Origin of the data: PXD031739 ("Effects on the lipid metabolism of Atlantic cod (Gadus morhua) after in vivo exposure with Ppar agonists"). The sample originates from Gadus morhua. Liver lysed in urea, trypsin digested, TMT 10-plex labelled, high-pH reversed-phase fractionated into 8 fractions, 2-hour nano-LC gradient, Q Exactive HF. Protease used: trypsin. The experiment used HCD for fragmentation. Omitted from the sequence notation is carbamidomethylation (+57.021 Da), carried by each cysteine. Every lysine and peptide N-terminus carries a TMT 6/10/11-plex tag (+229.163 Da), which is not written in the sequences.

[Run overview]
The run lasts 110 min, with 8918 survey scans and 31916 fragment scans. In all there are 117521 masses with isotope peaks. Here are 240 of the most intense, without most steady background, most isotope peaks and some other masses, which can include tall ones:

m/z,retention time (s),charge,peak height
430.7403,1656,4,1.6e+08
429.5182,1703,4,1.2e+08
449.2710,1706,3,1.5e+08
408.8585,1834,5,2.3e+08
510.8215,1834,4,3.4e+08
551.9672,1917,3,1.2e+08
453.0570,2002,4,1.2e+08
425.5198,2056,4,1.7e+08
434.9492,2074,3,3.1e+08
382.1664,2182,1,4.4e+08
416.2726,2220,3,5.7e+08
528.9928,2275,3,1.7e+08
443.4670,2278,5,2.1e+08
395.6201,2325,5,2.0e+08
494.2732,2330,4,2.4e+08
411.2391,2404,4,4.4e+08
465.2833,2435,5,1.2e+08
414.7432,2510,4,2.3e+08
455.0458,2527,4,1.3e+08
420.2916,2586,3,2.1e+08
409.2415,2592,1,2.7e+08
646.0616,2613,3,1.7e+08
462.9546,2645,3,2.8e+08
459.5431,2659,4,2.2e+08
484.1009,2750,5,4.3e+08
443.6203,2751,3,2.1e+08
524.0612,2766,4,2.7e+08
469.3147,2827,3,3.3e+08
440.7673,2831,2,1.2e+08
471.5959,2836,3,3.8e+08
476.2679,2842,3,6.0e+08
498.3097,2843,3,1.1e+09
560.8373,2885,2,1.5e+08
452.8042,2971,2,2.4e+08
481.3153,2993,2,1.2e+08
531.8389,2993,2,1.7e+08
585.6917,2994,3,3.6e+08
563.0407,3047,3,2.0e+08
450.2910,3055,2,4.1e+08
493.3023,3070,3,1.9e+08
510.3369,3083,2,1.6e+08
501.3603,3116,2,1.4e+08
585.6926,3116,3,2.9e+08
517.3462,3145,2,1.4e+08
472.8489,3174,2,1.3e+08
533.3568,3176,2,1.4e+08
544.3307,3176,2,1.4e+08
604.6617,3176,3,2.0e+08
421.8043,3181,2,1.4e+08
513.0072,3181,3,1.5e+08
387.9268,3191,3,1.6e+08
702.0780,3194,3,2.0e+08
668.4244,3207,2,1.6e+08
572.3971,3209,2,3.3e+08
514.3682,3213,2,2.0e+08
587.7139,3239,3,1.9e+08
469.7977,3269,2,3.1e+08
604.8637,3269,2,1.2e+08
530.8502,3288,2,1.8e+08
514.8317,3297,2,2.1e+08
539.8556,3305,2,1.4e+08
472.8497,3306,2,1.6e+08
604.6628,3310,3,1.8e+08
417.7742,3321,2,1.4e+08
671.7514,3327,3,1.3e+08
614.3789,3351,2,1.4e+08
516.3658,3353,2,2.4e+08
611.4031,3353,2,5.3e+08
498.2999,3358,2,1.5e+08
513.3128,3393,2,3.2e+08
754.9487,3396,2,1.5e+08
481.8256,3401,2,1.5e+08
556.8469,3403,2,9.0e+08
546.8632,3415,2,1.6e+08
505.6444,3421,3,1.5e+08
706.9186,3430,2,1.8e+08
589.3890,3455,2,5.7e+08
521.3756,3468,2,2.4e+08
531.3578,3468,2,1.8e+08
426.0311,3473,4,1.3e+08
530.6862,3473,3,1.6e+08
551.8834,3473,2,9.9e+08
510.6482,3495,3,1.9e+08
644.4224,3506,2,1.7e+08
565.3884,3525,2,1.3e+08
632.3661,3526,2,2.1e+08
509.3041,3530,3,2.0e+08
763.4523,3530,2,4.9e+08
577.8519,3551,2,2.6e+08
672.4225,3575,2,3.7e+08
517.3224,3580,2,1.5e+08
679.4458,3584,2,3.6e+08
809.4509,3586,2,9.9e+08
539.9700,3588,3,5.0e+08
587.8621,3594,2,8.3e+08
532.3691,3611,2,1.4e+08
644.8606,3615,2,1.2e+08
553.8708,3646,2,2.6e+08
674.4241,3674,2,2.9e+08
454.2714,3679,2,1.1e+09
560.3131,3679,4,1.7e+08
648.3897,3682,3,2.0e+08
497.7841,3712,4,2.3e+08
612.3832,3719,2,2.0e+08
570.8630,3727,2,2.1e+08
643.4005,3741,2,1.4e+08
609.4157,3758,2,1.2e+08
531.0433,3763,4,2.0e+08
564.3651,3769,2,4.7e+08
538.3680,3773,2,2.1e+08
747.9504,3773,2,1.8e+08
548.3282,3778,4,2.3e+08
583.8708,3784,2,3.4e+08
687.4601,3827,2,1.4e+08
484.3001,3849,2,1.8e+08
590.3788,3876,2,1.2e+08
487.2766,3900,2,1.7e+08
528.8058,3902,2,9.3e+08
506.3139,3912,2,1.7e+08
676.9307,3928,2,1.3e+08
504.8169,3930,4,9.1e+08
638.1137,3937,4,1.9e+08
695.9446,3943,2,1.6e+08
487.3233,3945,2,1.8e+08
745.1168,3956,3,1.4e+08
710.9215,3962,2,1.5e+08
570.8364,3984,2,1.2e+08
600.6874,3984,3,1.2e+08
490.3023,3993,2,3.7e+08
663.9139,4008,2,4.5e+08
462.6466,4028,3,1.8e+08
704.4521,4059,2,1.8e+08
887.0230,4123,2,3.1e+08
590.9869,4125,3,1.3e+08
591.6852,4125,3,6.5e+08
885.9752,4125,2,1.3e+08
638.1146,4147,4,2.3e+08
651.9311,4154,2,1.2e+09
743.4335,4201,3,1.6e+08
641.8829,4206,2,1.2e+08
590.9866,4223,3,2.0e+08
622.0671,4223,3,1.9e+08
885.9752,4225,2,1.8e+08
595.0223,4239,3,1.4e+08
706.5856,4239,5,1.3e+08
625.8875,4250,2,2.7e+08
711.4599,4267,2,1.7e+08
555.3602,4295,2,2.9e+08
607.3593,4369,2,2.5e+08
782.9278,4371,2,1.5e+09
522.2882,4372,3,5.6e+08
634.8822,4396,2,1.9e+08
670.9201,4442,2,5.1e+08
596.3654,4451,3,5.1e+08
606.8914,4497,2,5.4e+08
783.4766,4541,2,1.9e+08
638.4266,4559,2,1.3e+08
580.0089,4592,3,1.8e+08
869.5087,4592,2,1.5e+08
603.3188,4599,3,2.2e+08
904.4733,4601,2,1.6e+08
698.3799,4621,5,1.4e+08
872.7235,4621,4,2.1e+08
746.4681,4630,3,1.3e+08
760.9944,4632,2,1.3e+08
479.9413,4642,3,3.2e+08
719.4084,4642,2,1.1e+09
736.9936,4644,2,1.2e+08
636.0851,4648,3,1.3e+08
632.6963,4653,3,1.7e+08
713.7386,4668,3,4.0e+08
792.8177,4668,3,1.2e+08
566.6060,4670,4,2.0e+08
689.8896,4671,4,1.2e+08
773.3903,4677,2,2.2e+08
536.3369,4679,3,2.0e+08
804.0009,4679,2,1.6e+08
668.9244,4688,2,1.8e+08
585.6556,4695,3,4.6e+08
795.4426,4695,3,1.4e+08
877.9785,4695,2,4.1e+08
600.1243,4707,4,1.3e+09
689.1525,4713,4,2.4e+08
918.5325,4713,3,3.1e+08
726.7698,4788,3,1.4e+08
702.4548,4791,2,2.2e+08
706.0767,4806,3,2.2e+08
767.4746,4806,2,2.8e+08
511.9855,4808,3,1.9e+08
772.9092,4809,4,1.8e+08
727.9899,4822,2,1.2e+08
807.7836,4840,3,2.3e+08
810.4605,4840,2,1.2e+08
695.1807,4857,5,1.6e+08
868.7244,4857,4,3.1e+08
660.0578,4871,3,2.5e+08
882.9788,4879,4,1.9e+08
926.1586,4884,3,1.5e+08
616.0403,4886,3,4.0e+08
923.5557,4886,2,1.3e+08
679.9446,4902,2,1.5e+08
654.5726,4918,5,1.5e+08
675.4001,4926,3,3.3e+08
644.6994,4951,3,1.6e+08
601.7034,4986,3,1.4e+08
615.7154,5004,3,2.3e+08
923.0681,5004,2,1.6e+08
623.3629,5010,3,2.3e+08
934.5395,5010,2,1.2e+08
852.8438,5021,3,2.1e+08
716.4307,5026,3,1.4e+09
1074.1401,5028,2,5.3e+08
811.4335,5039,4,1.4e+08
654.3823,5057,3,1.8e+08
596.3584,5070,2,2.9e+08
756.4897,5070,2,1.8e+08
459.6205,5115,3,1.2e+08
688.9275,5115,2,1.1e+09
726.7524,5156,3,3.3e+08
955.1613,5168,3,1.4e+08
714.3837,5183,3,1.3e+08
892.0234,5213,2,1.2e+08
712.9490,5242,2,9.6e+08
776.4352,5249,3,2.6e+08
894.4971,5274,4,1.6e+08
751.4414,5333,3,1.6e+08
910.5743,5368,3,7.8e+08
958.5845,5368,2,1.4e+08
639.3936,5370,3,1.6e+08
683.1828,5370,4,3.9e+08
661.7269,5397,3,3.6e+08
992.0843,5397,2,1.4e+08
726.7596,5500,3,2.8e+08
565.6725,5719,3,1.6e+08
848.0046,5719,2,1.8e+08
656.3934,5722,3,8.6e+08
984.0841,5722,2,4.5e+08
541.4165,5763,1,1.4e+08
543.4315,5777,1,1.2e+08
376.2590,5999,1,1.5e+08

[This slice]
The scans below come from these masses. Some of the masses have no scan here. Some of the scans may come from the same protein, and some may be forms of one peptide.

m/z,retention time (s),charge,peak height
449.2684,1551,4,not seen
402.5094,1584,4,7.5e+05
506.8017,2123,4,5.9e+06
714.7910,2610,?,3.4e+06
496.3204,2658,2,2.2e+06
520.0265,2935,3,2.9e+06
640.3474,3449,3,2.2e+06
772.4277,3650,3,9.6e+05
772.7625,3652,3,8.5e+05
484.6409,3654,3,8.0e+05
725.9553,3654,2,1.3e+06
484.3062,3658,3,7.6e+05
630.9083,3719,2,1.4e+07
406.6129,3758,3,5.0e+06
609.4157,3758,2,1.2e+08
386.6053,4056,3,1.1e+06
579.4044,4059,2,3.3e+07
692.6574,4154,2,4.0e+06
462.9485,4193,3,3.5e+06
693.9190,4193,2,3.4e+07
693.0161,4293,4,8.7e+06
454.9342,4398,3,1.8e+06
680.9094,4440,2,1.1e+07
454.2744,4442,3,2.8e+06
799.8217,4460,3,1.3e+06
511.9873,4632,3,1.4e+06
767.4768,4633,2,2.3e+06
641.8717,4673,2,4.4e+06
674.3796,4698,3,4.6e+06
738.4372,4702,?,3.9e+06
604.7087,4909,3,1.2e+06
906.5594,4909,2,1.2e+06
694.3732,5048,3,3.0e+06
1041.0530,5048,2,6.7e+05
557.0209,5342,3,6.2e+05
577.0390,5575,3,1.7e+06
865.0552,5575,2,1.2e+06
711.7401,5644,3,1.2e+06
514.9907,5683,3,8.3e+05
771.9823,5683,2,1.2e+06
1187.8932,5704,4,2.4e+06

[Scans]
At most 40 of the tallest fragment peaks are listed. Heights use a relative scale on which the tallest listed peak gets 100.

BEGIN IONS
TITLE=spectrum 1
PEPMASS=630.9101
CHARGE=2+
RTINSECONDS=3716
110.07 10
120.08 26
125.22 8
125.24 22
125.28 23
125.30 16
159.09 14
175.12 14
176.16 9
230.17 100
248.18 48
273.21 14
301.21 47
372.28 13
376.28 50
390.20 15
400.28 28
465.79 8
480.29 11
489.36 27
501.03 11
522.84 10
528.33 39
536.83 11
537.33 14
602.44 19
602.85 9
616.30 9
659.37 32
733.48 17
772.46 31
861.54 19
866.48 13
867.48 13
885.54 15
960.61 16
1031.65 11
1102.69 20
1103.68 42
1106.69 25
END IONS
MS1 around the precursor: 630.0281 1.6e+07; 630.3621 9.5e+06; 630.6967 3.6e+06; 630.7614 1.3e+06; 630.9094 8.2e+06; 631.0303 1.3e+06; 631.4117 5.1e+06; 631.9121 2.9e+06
Matches:
* AVQMLLK 99%
Source protein: Inter-alpha-trypsin inhibitor heavy chain 2 (ITIH2, A0A8C4YZR9)
Ion assignments:
ion	m/z
y1	376.28
y2	489.36
y3	602.44
y4	733.48
y5	861.54
y6	960.61
b1	301.21
b2	400.28
b3	528.33
b4	659.37
b5	772.46
b6	885.54
a1	273.21
a2	372.28
intact tag	230.17

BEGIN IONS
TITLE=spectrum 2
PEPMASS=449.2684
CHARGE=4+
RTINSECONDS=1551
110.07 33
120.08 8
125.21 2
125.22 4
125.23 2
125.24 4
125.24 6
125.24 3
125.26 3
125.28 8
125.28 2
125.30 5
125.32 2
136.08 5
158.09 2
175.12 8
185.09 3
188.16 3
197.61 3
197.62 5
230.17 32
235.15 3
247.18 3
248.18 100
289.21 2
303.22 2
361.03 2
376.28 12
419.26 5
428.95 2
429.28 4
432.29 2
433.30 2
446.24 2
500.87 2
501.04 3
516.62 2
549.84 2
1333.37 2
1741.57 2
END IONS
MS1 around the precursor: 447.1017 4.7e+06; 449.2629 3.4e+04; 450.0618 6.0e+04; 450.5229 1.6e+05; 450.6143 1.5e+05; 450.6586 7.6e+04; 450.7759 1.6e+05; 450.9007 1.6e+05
Matches: no peptide assigned

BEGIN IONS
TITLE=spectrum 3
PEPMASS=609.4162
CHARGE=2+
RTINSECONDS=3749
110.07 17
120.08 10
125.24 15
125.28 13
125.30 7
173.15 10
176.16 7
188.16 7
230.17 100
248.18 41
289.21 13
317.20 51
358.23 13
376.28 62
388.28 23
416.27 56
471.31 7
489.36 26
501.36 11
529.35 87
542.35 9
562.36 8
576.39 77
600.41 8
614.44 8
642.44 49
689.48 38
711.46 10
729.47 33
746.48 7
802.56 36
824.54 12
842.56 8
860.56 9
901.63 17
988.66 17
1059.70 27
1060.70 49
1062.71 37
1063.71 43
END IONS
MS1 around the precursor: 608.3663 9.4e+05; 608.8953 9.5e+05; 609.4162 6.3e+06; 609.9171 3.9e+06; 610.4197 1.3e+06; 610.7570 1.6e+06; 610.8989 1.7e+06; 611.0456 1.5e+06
Matches:
* SVLISLK 99%
Source protein: Clathrin light chain (clta, A0A8C5BHG5)
Ion assignments:
ion	m/z
y1	376.28
y2	489.36
y3	576.39
y4	689.48
y5	802.56
y6	901.63
b1	317.20
b2	416.27
b3	529.35
b4	642.44
b5	729.47
b6	842.56
b5-H2O	711.46
b6-H2O	824.54
a1	289.21
a2	388.28
a3	501.36
a4	614.44
precursor-H2O²⁺	600.41
intact tag	230.17

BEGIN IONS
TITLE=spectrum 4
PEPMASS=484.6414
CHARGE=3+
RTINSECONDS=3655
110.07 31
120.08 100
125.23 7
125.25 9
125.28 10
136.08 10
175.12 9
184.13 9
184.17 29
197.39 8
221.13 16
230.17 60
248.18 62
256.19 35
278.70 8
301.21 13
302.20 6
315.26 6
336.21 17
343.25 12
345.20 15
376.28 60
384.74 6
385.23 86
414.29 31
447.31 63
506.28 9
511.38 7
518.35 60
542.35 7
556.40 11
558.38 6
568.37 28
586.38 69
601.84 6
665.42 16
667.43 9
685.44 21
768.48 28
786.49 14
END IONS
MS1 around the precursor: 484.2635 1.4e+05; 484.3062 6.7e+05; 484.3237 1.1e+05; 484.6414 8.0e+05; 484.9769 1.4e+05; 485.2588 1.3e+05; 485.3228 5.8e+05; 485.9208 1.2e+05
Matches:
* ALATVTFAAK selected as M+1 99%
Source protein: BAR/IMD domain-containing adapter protein 2 (baiap2a, A0A8C5BQS6)
Ion assignments:
ion	m/z
y1	376.28
y2	447.31
y3	518.35
y4	665.42
b1	301.21
b2	414.29
b4	586.38
b5	685.44
b6	786.49
b4-H2O	568.37
b5-H2O	667.43
b6-H2O	768.48
a4	558.38
Imm-F	120.08
intact tag	230.17

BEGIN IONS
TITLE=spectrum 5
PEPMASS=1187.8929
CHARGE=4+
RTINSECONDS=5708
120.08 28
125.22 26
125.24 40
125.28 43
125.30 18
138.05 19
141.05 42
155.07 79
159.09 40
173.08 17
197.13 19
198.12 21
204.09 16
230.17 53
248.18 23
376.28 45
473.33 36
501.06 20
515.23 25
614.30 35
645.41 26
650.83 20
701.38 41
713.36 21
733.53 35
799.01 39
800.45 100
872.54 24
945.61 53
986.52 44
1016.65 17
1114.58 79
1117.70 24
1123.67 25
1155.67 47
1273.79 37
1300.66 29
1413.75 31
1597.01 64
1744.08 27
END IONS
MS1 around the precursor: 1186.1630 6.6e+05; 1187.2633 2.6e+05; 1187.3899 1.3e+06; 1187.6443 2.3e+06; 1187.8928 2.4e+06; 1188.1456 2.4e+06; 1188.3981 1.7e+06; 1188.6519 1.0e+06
Matches:
* QQSQVWQWLSFADNELTPVSCAVVFPLLGVTAPDKK selected as M+2 45%
* QQSQVWQWLSFADN[Deamidated]ELTPVSCAVVFPLLGVTAPDKK selected as M+1 40%
Source protein: Valine--tRNA ligase (vars1, A0A8C5CQU4)
Ion assignments for the leading candidate:
ion	m/z
y1	376.28
y2	733.53
y4	945.61
y5	1016.65
y6	1117.70
y8	1273.79
y11	1597.01
y11²⁺	799.01
y12	1744.08
y12²⁺	872.54
b4	701.38
b5	800.45
b6	986.52
b7	1114.58
b8	1300.66
b9	1413.75
int PV	197.13
int PVSCA	515.23
int PVSCAV	614.30
Imm-F	120.08
Imm-W	159.09
intact tag	230.17

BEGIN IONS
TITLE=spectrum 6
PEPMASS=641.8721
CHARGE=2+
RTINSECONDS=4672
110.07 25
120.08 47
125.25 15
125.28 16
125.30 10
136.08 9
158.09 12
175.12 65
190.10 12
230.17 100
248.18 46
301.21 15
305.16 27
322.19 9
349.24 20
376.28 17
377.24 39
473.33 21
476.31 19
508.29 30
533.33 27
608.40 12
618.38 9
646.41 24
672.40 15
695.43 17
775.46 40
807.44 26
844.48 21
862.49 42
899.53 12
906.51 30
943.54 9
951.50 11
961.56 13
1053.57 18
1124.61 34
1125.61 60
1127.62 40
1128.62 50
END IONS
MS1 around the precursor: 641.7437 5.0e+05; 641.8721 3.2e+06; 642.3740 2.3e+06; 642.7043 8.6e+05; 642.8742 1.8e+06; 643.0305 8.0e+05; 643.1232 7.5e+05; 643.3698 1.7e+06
Matches:
* FVGLESVFR 99%
Source protein: Prostaglandin reductase 3 (PTGR3, A0A8C5F5N3)
Ion assignments:
ion	m/z
y1	175.12
y2	322.19
y4	508.29
y7	807.44
y8	906.51
b1	377.24
b2	476.31
b3	533.33
b4	646.41
b5	775.46
b6	862.49
b7	961.56
y1-NH3	158.09
y2-NH3	305.16
b6-H2O	844.48
b7-H2O	943.54
a1	349.24
Imm-F	120.08
intact tag	230.17

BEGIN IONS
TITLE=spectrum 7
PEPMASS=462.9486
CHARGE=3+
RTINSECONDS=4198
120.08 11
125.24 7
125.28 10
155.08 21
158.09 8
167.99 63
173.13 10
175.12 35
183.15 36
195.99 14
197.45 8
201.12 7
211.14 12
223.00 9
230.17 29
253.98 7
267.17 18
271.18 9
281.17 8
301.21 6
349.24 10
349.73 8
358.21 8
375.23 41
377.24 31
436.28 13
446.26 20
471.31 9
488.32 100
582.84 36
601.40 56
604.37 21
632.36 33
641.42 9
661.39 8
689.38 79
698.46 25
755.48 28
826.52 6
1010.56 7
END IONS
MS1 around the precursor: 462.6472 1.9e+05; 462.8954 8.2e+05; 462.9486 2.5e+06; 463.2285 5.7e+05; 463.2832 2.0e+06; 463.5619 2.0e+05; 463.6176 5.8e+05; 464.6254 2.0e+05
Matches:
* FSPAGPILSIR 99%
Source protein: Polyadenylate-binding protein (A0A8C5CEQ3)
Ion assignments:
ion	m/z
y1	175.12
y3	375.23
y4	488.32
y5	601.40
y5²⁺	301.21
y6	698.46
y6²⁺	349.73
y7	755.48
y8	826.52
b1	377.24
b4	632.36
b5	689.38
y1-NH3	158.09
y2-NH3	271.18
y3-NH3	358.21
b2-H2O	446.26
a1	349.24
a2	436.28
a4	604.37
a5	661.39
int GP	155.08
int LS-CO	173.13
int PI-CO	183.15
int LS	201.12
int PI	211.14
Imm-F	120.08
intact tag	230.17

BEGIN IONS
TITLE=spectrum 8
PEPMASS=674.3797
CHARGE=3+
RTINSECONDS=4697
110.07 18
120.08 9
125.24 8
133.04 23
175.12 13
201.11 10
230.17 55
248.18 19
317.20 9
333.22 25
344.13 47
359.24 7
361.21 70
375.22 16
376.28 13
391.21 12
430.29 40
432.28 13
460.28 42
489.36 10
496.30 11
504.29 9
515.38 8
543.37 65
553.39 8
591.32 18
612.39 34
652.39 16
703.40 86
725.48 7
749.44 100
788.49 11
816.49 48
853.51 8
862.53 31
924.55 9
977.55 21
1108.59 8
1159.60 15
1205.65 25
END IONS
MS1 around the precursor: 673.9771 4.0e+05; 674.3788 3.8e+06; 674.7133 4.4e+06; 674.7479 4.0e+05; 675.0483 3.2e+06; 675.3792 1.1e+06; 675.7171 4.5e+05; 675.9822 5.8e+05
Matches:
* SLICLPMDLPGVHIAR 99%
Source protein: Zgc:85777 (zgc:85777, A0A8C5C174)
Ion assignments:
ion	m/z
y1	175.12
y3	359.24
y4	496.30
y6	652.39
y7	749.44
y7²⁺	375.22
y8	862.53
y9	977.55
y10	1108.59
y11	1205.65
b1	317.20
b2	430.29
b3	543.37
b4	703.40
b5	816.49
b8	1159.60
a3	515.38
a5	788.49
int PMD	344.13
int PGVH	391.21
int PGVHI	504.29
Imm-H	110.07
Imm-C(cam)	133.04
intact tag	230.17

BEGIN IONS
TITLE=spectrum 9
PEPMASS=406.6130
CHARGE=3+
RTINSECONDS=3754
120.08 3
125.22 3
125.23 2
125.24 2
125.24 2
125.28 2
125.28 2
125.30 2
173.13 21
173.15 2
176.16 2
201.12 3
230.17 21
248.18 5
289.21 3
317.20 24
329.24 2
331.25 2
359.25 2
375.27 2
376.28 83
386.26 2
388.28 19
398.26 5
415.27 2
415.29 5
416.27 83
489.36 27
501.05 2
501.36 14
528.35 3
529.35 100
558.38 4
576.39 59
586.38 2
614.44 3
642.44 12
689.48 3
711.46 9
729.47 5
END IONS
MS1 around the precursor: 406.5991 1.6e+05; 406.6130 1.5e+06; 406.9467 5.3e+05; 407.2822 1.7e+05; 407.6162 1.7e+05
Same neutral mass as scan 3, in a different charge state and at about the same time. The peaks in common include scan 3's b2, b3, b4, b5, y1, y2, y3 and y4.
Matches:
* SVLISLK 99%
Source protein: Clathrin light chain (clta, A0A8C5BHG5)
Ion assignments:
ion	m/z
y1	376.28
y2	489.36
y3	576.39
y4	689.48
b1	317.20
b2	416.27
b3	529.35
b4	642.44
b5	729.47
y1-NH3	359.25
y3-H2O	558.38
b2-H2O	398.26
b5-H2O	711.46
a1	289.21
a2	388.28
a3	501.36
a4	614.44
int IS-CO	173.13
int IS	201.12
intact tag	230.17

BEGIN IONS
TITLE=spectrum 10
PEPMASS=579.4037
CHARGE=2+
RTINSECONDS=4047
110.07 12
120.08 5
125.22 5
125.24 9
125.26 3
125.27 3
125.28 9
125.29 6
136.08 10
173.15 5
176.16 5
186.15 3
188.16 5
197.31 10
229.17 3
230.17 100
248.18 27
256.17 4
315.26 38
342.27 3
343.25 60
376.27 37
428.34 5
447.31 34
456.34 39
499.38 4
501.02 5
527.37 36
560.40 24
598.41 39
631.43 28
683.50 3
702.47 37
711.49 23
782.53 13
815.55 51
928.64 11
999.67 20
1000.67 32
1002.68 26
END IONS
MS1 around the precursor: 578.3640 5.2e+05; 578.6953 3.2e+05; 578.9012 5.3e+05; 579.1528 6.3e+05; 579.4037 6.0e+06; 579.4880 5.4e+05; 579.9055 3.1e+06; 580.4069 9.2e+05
Matches:
* ILAALAK 50%
* IIAALAK 50%
Source protein: Phosvitin (A0A8C5FJ76)
Ion assignments for the leading candidate:
ion	m/z
y1	376.27
y2	447.31
y3	560.40
y4	631.43
y5	702.47
y6	815.55
b1	343.25
b2	456.34
b3	527.37
b4	598.41
b5	711.49
b6	782.53
a1	315.26
a2	428.34
a3	499.38
a5	683.50
int LAA	256.17
intact tag	230.17

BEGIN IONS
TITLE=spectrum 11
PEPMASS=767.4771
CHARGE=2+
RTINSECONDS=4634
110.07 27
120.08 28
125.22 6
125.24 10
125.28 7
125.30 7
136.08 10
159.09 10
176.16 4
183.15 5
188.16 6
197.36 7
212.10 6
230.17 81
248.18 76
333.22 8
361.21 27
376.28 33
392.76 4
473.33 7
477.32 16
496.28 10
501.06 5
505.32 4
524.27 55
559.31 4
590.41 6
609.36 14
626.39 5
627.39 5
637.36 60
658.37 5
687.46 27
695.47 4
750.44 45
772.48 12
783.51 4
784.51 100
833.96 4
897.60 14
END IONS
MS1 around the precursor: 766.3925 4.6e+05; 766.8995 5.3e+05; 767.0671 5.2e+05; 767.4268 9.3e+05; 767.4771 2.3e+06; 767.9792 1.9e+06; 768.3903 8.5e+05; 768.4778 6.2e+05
Matches:
* MYILPPLTK 99%
Source protein: XPG N-terminal domain-containing protein (A0A8C5BFX9)
Ion assignments:
ion	m/z
y1	376.28
y2	477.32
y3	590.41
y4	687.46
y5	784.51
y5²⁺	392.76
y6	897.60
b1	361.21
b2	524.27
b3	637.36
b4	750.44
a1	333.22
a2	496.28
a3	609.36
Imm-Y	136.08
intact tag	230.17

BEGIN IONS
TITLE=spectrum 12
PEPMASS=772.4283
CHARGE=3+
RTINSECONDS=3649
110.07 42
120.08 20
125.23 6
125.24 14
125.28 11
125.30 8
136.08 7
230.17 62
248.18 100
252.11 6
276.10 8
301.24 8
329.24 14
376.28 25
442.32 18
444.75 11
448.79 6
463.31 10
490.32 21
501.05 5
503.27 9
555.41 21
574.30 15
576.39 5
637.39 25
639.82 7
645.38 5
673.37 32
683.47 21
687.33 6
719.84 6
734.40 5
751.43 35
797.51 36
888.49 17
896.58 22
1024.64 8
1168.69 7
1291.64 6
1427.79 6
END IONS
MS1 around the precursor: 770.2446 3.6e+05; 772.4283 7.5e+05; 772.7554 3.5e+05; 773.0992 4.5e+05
Matches:
* VLLQNVQSGMQHNFNK 99%
Source protein: Metalloendopeptidase (LOC115551498, A0A8C5BW73)
Ion assignments:
ion	m/z
y1	376.28
y2	490.32
y3	637.39
y4	751.43
y5	888.49
y5²⁺	444.75
y7²⁺	574.30
y9	1291.64
b1	329.24
b2	442.32
b3	555.41
b4	683.47
b5	797.51
b6	896.58
b7	1024.64
b9	1168.69
b11	1427.79
y4-NH3	734.40
a1	301.24
int HN	252.11
int SGM	276.10
Imm-H	110.07
Imm-F	120.08
intact tag	230.17

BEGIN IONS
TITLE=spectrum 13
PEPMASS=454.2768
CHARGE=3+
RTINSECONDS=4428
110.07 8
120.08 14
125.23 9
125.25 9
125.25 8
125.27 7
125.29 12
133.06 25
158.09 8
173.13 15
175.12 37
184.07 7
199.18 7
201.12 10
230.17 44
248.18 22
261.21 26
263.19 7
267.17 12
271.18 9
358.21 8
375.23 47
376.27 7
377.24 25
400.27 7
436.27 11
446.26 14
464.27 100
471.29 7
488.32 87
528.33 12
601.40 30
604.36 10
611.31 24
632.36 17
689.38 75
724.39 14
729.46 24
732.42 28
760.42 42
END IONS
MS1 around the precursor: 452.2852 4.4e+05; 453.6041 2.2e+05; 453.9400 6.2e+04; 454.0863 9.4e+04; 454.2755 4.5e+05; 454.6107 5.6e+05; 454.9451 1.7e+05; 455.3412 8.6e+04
Matches:
* FSPAGAILSIR 99%
Source protein: a variant or close relative of Polyadenylate-binding protein (A0A8C5CEQ3)
Ion assignments:
ion	m/z
y1	175.12
y3	375.23
y4	488.32
y5	601.40
y7	729.46
b1	377.24
b2	464.27
b4	632.36
b5	689.38
b6	760.42
y1-NH3	158.09
y2-NH3	271.18
y3-NH3	358.21
y4-NH3	471.29
b2-H2O	446.26
a2	436.27
a4	604.36
a6	732.42
int LS-CO	173.13
int LS	201.12
Imm-F	120.08
intact tag	230.17

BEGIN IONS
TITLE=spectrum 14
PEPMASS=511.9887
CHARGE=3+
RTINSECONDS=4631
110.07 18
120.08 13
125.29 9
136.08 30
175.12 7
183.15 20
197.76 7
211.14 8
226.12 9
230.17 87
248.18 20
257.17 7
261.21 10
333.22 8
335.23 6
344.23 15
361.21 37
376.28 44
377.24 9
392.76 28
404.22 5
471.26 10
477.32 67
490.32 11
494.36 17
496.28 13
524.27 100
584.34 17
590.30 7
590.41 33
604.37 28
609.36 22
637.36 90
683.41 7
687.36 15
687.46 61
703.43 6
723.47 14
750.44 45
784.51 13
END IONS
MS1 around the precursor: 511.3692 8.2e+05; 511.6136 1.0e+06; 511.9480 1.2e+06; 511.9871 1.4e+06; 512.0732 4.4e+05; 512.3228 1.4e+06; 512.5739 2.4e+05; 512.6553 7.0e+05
The same neutral mass as scan 11, at another charge and at about the same time. Shared peaks include that scan's b3, b4, y1, y2, y3, y4, y5 and y5²⁺.
Matches:
* MYILPPLTK 99%
Source protein: XPG N-terminal domain-containing protein (A0A8C5BFX9)
Ion assignments:
ion	m/z
y1	376.28
y2	477.32
y3	590.41
y4	687.46
y4²⁺	344.23
y5	784.51
y5²⁺	392.76
b1	361.21
b2	524.27
b3	637.36
b4	750.44
y4-H2O²⁺	335.23
a1	333.22
a2	496.28
a3	609.36
int LP-CO	183.15
int LP	211.14
Imm-Y	136.08
intact tag	230.17

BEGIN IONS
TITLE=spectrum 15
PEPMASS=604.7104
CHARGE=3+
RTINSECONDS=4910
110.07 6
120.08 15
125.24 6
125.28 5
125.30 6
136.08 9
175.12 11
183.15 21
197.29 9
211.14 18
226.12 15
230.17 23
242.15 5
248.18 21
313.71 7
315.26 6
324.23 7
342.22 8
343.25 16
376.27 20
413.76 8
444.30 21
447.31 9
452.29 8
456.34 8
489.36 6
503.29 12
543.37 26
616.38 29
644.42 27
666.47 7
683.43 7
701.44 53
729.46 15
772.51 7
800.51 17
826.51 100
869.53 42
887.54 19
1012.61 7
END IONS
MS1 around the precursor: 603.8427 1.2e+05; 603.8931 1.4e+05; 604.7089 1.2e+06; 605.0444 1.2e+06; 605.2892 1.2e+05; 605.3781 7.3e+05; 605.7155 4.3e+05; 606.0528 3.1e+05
Matches:
* LTVTGVSVPLLQLSR 99%
Source protein: Ig-like domain-containing protein (pecam1b, A0A8C5CKJ1)
Ion assignments:
ion	m/z
y1	175.12
y4	503.29
y5	616.38
y6	729.46
y7	826.51
y7²⁺	413.76
y9	1012.61
b1	343.25
b2	444.30
b3	543.37
b4	644.42
b5	701.44
b6	800.51
b7	887.54
b5-H2O	683.43
b7-H2O	869.53
a1	315.26
a6	772.51
int PL-CO	183.15
int PL	211.14
int LQ	242.15
int PLL	324.23
int PLLQ	452.29
intact tag	230.17

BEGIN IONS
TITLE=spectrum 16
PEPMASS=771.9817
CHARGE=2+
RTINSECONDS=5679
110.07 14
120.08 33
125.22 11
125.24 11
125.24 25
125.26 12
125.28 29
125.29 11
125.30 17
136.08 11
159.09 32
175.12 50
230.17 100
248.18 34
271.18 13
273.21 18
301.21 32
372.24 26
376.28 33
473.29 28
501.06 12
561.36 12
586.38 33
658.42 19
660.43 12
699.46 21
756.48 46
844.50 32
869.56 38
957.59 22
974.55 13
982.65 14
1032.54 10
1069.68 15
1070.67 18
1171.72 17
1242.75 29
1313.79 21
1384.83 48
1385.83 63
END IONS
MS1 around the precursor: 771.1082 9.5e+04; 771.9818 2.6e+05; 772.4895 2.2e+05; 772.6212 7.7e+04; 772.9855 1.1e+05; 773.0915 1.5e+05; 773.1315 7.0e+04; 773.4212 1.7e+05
Matches:
* AATLLGLLSWLR 99%
Source protein: XPG N-terminal domain-containing protein (A0A8C5BFX9)
Ion assignments:
ion	m/z
y1	175.12
y7	844.50
y8	957.59
y9	1070.67
y10	1171.72
y11	1242.75
b1	301.21
b2	372.24
b3	473.29
b4	586.38
b5	699.46
b6	756.48
b7	869.56
b8	982.65
b9	1069.68
y2-NH3	271.18
a1	273.21
Imm-W	159.09
intact tag	230.17

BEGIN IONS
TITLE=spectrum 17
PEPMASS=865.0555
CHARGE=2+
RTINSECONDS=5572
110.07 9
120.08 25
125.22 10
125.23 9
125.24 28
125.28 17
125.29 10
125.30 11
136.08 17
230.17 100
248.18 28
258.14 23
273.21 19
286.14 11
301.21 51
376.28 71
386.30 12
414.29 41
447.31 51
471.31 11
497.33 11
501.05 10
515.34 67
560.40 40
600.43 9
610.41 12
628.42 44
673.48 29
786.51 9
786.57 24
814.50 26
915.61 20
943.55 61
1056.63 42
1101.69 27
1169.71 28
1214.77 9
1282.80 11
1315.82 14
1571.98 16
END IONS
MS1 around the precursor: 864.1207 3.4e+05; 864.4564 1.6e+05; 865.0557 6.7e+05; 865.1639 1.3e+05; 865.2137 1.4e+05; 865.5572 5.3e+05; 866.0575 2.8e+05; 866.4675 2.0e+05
Matches:
* ALTLWELLLAK 99%
Source protein: C2H2-type domain-containing protein (A0A8C4ZX04)
Ion assignments:
ion	m/z
y1	376.28
y2	447.31
y3	560.40
y4	673.48
y5	786.57
y6	915.61
y7	1101.69
y8	1214.77
y9	1315.82
b1	301.21
b2	414.29
b3	515.34
b4	628.42
b5	814.50
b6	943.55
b7	1056.63
b8	1169.71
b9	1282.80
b3-H2O	497.33
b4-H2O	610.41
a1	273.21
a2	386.30
a4	600.43
a5	786.51
intact tag	230.17

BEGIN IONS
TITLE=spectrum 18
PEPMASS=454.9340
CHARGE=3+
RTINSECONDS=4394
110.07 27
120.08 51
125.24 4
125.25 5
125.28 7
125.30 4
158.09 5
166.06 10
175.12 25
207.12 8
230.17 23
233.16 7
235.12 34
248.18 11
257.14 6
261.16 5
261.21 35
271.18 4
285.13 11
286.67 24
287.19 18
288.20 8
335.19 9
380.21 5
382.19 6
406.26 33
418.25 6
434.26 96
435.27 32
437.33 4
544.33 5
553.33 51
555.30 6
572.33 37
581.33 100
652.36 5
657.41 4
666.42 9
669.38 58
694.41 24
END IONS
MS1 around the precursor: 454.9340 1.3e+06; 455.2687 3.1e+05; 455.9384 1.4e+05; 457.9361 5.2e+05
Matches:
* GFFLPHFLR 99%
Source protein: Prostaglandin reductase 3 (PTGR3, A0A8C5F5N3)
Ion assignments:
ion	m/z
y1	175.12
y2	288.20
y3	435.27
y4	572.33
y4²⁺	286.67
y5	669.38
y5²⁺	335.19
b1	287.19
b2	434.26
b3	581.33
b4	694.41
y1-NH3	158.09
y2-NH3	271.18
y3-NH3	418.25
y4-NH3	555.30
y5-NH3	652.36
a2	406.26
a3	553.33
a4	666.42
int PH-CO	207.12
int FL-CO	233.16
int PH	235.12
int HF-CO	257.14
int FL	261.16
int HF	285.13
int PHF	382.19
Imm-H	110.07
Imm-F	120.08
intact tag	230.17

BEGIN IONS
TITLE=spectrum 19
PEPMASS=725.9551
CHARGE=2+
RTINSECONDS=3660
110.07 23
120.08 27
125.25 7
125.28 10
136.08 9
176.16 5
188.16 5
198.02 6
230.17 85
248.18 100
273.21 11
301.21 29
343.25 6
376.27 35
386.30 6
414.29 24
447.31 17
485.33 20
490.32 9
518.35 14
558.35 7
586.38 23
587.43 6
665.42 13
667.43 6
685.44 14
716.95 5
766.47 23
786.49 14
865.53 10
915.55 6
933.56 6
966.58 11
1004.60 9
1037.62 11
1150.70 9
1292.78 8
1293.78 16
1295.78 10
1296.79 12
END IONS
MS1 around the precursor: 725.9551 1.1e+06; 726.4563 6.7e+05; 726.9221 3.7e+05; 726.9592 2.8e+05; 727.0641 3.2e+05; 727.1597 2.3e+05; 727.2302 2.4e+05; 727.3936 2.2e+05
Matches:
* ALATVTFAAK 99%
Source protein: BAR/IMD domain-containing adapter protein 2 (baiap2a, A0A8C5BQS6)
Ion assignments:
ion	m/z
y1	376.27
y2	447.31
y3	518.35
y4	665.42
y5	766.47
y6	865.53
y7	966.58
y8	1037.62
y9	1150.70
b1	301.21
b2	414.29
b3	485.33
b4	586.38
b5	685.44
b6	786.49
b7	933.56
b8	1004.60
b5-H2O	667.43
b7-H2O	915.55
a1	273.21
a2	386.30
precursor-H2O²⁺	716.95
Imm-F	120.08
intact tag	230.17

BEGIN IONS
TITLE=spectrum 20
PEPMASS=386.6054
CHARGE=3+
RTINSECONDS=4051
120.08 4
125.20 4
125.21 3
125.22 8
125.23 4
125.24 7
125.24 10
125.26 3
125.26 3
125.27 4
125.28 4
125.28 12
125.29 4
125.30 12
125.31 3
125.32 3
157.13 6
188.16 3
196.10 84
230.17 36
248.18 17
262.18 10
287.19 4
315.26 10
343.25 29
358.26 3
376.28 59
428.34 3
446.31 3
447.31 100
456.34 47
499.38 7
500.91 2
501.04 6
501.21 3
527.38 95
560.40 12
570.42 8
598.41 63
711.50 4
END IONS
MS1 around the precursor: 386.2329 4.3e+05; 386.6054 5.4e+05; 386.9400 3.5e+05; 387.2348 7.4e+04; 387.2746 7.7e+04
Matches:
* ILAALAK 50%
* IIAALAK 50%
Source protein: Phosvitin (A0A8C5FJ76)
Ion assignments for the leading candidate:
ion	m/z
y1	376.28
y2	447.31
y3	560.40
b1	343.25
b2	456.34
b3	527.38
b4	598.41
b5	711.50
y1-H2O	358.26
a1	315.26
a2	428.34
a3	499.38
a4	570.42
intact tag	230.17

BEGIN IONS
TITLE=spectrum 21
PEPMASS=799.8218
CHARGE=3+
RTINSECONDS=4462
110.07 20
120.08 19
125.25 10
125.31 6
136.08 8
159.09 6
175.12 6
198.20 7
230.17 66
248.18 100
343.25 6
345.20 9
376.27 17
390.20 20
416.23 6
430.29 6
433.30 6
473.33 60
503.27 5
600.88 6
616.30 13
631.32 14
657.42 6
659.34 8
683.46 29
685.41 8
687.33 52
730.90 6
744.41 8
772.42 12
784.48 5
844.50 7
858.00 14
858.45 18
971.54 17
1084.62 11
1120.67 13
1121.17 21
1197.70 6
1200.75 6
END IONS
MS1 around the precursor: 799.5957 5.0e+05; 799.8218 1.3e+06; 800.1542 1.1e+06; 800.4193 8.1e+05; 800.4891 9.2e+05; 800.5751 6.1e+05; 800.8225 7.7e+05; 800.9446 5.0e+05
Matches:
* DASQLNLLLCKPLPK 99%
Source protein: XPG N-terminal domain-containing protein (A0A8C5BFX9)
Ion assignments:
ion	m/z
y1	376.27
y2	473.33
y4	683.46
y6	1200.75
y6²⁺	600.88
y7²⁺	657.42
b1	345.20
b2	416.23
b3	503.27
b4	631.32
b5	744.41
b6	858.45
b7	971.54
b8	1084.62
b9	1197.70
b11²⁺	858.00
intact tag	230.17

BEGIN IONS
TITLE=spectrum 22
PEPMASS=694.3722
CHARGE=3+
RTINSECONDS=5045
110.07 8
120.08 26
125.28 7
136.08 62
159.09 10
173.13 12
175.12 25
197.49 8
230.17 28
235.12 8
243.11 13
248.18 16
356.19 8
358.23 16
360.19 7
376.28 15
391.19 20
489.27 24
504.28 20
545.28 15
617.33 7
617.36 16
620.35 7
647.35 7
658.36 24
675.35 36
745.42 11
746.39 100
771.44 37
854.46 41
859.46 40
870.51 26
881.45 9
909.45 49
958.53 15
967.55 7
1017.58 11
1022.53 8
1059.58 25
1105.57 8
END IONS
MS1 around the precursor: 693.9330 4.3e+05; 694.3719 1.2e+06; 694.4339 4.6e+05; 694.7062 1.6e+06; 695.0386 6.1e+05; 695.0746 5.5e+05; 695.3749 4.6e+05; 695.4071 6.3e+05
Matches:
* QMWAYITVNQLISER 99%
Source protein: Inter-alpha-trypsin inhibitor heavy chain 2 (ITIH2, A0A8C4YZR9)
Ion assignments:
ion	m/z
y1	175.12
y3	391.19
y4	504.28
y5	617.36
y6	745.42
y7	859.46
y8	958.53
y9	1059.58
b1	358.23
b2	489.27
b3	675.35
b4	746.39
b5	909.45
b6	1022.53
b7-H2O	1105.57
a3	647.35
a5	881.45
int NQ	243.11
int NQL	356.19
Imm-Y	136.08
Imm-W	159.09
intact tag	230.17

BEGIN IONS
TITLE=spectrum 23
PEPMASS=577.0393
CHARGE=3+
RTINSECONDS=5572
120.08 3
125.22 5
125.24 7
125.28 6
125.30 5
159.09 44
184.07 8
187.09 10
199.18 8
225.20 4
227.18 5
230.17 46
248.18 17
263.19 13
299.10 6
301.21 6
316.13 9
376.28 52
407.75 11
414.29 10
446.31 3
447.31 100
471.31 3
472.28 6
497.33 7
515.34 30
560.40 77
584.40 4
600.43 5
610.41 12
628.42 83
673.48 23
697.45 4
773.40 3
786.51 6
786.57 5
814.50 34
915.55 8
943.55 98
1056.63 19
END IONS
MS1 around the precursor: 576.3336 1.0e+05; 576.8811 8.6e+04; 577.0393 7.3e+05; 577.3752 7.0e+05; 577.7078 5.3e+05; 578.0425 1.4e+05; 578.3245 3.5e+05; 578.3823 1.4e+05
Same neutral mass as scan 17, at another charge and at about the same time. Shared peaks include scan 17's b5, b6, b7, y1, y2, y3, y4 and y5.
Matches:
* ALTLWELLLAK 99%
Source protein: C2H2-type domain-containing protein (A0A8C4ZX04)
Ion assignments:
ion	m/z
y1	376.28
y2	447.31
y3	560.40
y4	673.48
y5	786.57
b1	301.21
b2	414.29
b3	515.34
b4	628.42
b5	814.50
b6	943.55
b7	1056.63
b3-H2O	497.33
b4-H2O	610.41
a4	600.43
a5	786.51
a6	915.55
int LL-CO	199.18
int LL	227.18
int WE	316.13
Imm-W	159.09
intact tag	230.17

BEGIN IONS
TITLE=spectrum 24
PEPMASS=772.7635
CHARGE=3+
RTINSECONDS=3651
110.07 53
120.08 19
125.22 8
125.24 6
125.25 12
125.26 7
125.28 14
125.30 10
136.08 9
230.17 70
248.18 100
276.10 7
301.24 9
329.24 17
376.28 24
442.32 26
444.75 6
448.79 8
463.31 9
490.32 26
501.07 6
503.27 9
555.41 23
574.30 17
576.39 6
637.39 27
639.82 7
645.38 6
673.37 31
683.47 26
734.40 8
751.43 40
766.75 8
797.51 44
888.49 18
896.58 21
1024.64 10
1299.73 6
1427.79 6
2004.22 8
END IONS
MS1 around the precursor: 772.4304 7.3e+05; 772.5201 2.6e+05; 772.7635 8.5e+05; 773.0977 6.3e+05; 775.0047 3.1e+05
Matches:
* VLLQNVQSGMQHNFNK selected as M+1 99%
Source protein: Metalloendopeptidase (LOC115551498, A0A8C5BW73)
Ion assignments:
ion	m/z
y1	376.28
y2	490.32
y3	637.39
y4	751.43
y5	888.49
y5²⁺	444.75
y7²⁺	574.30
b1	329.24
b2	442.32
b3	555.41
b4	683.47
b5	797.51
b6	896.58
b7	1024.64
b10	1299.73
b11	1427.79
y4-NH3	734.40
a1	301.24
precursor-NH3³⁺	766.75
int SGM	276.10
Imm-H	110.07
Imm-F	120.08
intact tag	230.17

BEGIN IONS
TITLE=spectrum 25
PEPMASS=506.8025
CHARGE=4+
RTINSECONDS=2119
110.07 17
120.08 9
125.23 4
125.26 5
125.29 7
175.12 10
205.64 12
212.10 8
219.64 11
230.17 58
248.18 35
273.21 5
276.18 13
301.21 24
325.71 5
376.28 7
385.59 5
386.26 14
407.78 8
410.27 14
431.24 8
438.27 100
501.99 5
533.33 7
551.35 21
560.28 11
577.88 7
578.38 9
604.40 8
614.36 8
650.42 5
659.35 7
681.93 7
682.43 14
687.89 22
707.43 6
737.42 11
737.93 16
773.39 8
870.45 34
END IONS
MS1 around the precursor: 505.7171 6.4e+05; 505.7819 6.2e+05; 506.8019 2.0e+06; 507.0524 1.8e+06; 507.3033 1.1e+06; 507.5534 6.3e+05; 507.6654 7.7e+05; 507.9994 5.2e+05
Matches:
* AHIVFKPNVEQQR 99%
Source protein: Inter-alpha-trypsin inhibitor heavy chain 2 (ITIH2, A0A8C4YZR9)
Ion assignments:
ion	m/z
y1	175.12
y3	431.24
y4	560.28
y5	659.35
y6	773.39
y7	870.45
y8²⁺	614.36
y9²⁺	687.89
y10²⁺	737.42
b1	301.21
b2	438.27
b2²⁺	219.64
b3	551.35
b3²⁺	276.18
b4	650.42
b4²⁺	325.71
b6²⁺	577.88
b6³⁺	385.59
a1	273.21
a2	410.27
int PN	212.10
int VFK	604.40
Imm-H	110.07
Imm-F	120.08
intact tag	230.17
b6²⁺ 13C	578.38
y10²⁺ 13C	737.93

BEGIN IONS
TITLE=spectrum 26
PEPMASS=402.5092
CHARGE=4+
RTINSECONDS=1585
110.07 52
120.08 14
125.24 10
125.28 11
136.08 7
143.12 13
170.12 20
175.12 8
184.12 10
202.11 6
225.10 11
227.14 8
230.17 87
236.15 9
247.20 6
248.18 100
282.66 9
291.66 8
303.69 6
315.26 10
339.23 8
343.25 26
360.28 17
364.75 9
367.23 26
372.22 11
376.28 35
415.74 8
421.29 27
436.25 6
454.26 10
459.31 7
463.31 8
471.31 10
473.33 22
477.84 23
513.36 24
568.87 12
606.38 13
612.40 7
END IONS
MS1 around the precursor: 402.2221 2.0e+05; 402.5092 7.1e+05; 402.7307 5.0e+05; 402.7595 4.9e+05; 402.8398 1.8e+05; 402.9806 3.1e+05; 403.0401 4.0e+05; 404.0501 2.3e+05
Matches:
* HSQALLVRPK 99%
Source protein: Ig-like domain-containing protein (pecam1b, A0A8C5CKJ1)
Ion assignments:
ion	m/z
y1	376.28
y2	473.33
y4²⁺	364.75
y5²⁺	421.29
y6²⁺	477.84
y7²⁺	513.36
b1	367.23
b1²⁺	184.12
b2	454.26
b3²⁺	291.66
y3-NH3	612.40
y8-NH3²⁺	568.87
b2-H2O	436.25
b3-H2O²⁺	282.66
a1	339.23
Imm-H	110.07
intact tag	230.17

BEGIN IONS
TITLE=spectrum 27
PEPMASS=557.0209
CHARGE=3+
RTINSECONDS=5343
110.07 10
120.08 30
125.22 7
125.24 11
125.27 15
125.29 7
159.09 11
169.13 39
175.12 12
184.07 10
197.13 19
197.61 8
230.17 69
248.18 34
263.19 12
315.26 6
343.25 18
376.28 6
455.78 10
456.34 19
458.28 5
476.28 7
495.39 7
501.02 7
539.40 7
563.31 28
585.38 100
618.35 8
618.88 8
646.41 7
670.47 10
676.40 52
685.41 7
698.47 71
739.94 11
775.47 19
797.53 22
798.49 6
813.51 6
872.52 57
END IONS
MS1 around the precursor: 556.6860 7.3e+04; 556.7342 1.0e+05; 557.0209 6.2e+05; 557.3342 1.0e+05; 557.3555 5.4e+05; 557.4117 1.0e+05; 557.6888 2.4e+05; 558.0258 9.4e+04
Matches:
* LLELVPVLSSTLR 99%
Source protein: Pyridoxal-dependent decarboxylase domain-containing protein 1 (pdxdc1, A0A8C5AYH8)
Ion assignments:
ion	m/z
y1	175.12
y4	476.28
y5	563.31
y6	676.40
y7	775.47
y8	872.52
b1	343.25
b2	456.34
b3	585.38
b4	698.47
b5	797.53
a1	315.26
a4	670.47
int VP-CO	169.13
int VP	197.13
intact tag	230.17

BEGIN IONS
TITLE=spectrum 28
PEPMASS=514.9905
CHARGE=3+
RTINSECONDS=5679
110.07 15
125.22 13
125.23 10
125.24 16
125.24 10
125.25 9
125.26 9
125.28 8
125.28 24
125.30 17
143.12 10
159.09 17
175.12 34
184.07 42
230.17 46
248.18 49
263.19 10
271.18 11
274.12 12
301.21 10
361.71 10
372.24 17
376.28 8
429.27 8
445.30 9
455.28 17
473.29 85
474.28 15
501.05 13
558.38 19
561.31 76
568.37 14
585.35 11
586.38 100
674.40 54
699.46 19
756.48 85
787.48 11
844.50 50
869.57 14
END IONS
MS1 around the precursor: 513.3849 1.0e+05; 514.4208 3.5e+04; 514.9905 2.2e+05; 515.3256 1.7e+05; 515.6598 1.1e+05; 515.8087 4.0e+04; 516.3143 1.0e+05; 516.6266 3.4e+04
Same neutral mass as scan 16, at another charge and at about the same time. Shared peaks include scan 16's b2, b3, b4, b5, b6, b7, y1 and y7.
Matches:
* AATLLGLLSWLR 99%
Source protein: XPG N-terminal domain-containing protein (A0A8C5BFX9)
Ion assignments:
ion	m/z
y1	175.12
y3	474.28
y4	561.31
y5	674.40
y6	787.48
y7	844.50
b1	301.21
b2	372.24
b3	473.29
b4	586.38
b5	699.46
b6	756.48
b7	869.57
y2-NH3	271.18
b3-H2O	455.28
b4-H2O	568.37
a3	445.30
a4	558.38
int SW	274.12
Imm-W	159.09
intact tag	230.17

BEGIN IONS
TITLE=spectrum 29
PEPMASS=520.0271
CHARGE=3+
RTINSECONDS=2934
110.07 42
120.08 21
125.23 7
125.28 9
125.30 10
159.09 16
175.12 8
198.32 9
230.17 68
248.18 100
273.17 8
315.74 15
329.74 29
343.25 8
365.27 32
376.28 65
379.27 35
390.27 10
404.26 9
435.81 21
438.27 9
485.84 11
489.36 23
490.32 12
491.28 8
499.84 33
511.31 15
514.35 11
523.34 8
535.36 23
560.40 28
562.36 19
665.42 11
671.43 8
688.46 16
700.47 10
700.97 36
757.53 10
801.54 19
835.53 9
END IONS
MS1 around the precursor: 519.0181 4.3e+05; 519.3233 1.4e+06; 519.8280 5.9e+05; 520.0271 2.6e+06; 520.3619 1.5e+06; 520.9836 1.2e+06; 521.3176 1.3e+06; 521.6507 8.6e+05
Matches:
* KAVLQALK 99%
Source protein: Valine--tRNA ligase (vars1, A0A8C5CQU4)
Ion assignments:
ion	m/z
y1	376.28
y2	489.36
y3	560.40
y4	688.46
y5	801.54
b2²⁺	329.74
b3	757.53
b3²⁺	379.27
b4²⁺	435.81
b5²⁺	499.84
b6²⁺	535.36
y4-NH3	671.43
precursor-NH3³⁺	514.35
intact tag	230.17

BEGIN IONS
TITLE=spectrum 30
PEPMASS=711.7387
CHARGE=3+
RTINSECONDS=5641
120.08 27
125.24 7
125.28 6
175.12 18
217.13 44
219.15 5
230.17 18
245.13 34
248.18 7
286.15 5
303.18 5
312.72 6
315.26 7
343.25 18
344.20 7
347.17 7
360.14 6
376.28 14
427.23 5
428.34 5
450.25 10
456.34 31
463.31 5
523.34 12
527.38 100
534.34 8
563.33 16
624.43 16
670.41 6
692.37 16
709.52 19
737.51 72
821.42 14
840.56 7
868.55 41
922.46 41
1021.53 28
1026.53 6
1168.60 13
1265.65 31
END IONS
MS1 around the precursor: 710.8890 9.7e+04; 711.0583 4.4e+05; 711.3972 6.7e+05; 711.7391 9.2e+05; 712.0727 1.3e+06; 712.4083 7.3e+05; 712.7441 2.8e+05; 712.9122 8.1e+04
Matches:
* LLAPIMPFVTEELFQR 99%
Source protein: Valine--tRNA ligase (vars1, A0A8C5CQU4)
Ion assignments:
ion	m/z
y1	175.12
y2	303.18
y3	450.25
y4	563.33
y5	692.37
y6	821.42
y7	922.46
y8	1021.53
y9	1168.60
y10	1265.65
b1	343.25
b2	456.34
b3	527.38
b4	624.43
b5	737.51
b6	868.55
y2-NH3	286.15
a1	315.26
a2	428.34
a5	709.52
a6	840.56
int PF-CO	217.13
int PF	245.13
int PFV	344.20
int TEE	360.14
Imm-F	120.08
intact tag	230.17

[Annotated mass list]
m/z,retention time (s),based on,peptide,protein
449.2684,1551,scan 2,no label,-
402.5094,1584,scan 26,HSQALLVRPK,pecam1b
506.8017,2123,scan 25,AHIVFKPNVEQQR,ITIH2
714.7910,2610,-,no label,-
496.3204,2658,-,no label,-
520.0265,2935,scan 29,KAVLQALK,vars1
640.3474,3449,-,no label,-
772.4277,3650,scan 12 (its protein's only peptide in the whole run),VLLQNVQSGMQHNFNK,Metalloendopeptidase (A0A8C5BW73) (rests on one peptide)
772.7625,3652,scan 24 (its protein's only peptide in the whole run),VLLQNVQSGMQHNFNK selected as M+1,Metalloendopeptidase (A0A8C5BW73) (rests on one peptide)
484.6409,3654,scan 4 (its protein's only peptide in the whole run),ALATVTFAAK selected as M+1,baiap2a (rests on one peptide)
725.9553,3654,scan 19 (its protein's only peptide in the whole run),ALATVTFAAK,baiap2a (rests on one peptide)
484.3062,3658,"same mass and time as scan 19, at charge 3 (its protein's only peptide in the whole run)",ALATVTFAAK,baiap2a (rests on one peptide)
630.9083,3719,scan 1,AVQMLLK,ITIH2
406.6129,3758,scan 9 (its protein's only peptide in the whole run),SVLISLK,clta (rests on one peptide)
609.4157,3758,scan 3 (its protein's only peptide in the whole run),SVLISLK,clta (rests on one peptide)
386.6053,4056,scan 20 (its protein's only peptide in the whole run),ILAALAK (I or L uncertain),Phosvitin (A0A8C5FJ76) (rests on one peptide)
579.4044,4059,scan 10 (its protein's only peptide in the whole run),ILAALAK (I or L uncertain),Phosvitin (A0A8C5FJ76) (rests on one peptide)
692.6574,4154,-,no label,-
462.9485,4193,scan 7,FSPAGPILSIR,Polyadenylate-binding protein (A0A8C5CEQ3)
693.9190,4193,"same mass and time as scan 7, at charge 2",FSPAGPILSIR,Polyadenylate-binding protein (A0A8C5CEQ3)
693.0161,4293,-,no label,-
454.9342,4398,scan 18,GFFLPHFLR,PTGR3
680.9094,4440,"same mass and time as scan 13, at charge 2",FSPAGAILSIR,a variant or close relative of Polyadenylate-binding protein (A0A8C5CEQ3)
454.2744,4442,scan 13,FSPAGAILSIR,a variant or close relative of Polyadenylate-binding protein (A0A8C5CEQ3)
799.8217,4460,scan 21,DASQLNLLLCKPLPK,XPG N-terminal domain-containing protein (A0A8C5BFX9)
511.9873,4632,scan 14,MYILPPLTK,XPG N-terminal domain-containing protein (A0A8C5BFX9)
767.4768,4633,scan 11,MYILPPLTK,XPG N-terminal domain-containing protein (A0A8C5BFX9)
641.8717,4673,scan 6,FVGLESVFR,PTGR3
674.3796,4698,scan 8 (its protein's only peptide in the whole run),SLICLPMDLPGVHIAR,Zgc:85777 (A0A8C5C174) (rests on one peptide)
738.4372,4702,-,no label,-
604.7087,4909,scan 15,LTVTGVSVPLLQLSR,pecam1b
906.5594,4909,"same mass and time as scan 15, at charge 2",LTVTGVSVPLLQLSR,pecam1b
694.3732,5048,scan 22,QMWAYITVNQLISER,ITIH2
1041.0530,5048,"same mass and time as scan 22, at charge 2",QMWAYITVNQLISER,ITIH2
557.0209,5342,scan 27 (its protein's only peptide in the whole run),LLELVPVLSSTLR,pdxdc1 (rests on one peptide)
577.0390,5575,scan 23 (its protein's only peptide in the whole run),ALTLWELLLAK,C2H2-type domain-containing protein (A0A8C4ZX04) (rests on one peptide)
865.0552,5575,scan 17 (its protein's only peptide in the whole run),ALTLWELLLAK,C2H2-type domain-containing protein (A0A8C4ZX04) (rests on one peptide)
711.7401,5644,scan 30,LLAPIMPFVTEELFQR,vars1
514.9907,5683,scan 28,AATLLGLLSWLR,XPG N-terminal domain-containing protein (A0A8C5BFX9)
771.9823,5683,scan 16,AATLLGLLSWLR,XPG N-terminal domain-containing protein (A0A8C5BFX9)
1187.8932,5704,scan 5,QQSQVWQWLSFADNELTPVSCAVVFPLLGVTAPDKK selected as M+2 (uncertain),vars1

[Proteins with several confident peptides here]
- Scans 1, 22 and 25: 3 peptides of Inter-alpha-trypsin inhibitor heavy chain 2 (ITIH2, A0A8C4YZR9). These scans cover residues 228-240, 376-382 and 560-574 of its 917 residues.
- Scans 5, 29 and 30: 3 peptides of Valine--tRNA ligase (vars1, A0A8C5CQU4). These scans cover residues 82-117, 680-687 and 1106-1121 of its 1312 residues.
- Scans 6 and 18: 2 peptides of Prostaglandin reductase 3 (PTGR3, A0A8C5F5N3). These scans cover residues 329-337 and 370-378 of its 406 residues.
- Scans 7 and 13: 2 peptides of Polyadenylate-binding protein (A0A8C5CEQ3) or of its close relatives.
- Scans 11, 14, 16, 21 and 28: 3 peptides of XPG N-terminal domain-containing protein (A0A8C5BFX9). These scans cover residues 112-120, 244-255 and 520-534 of its 625 residues.
- Scans 15 and 26: 2 peptides of Ig-like domain-containing protein (pecam1b, A0A8C5CKJ1). These scans cover residues 114-128 and 381-390 of its 716 residues.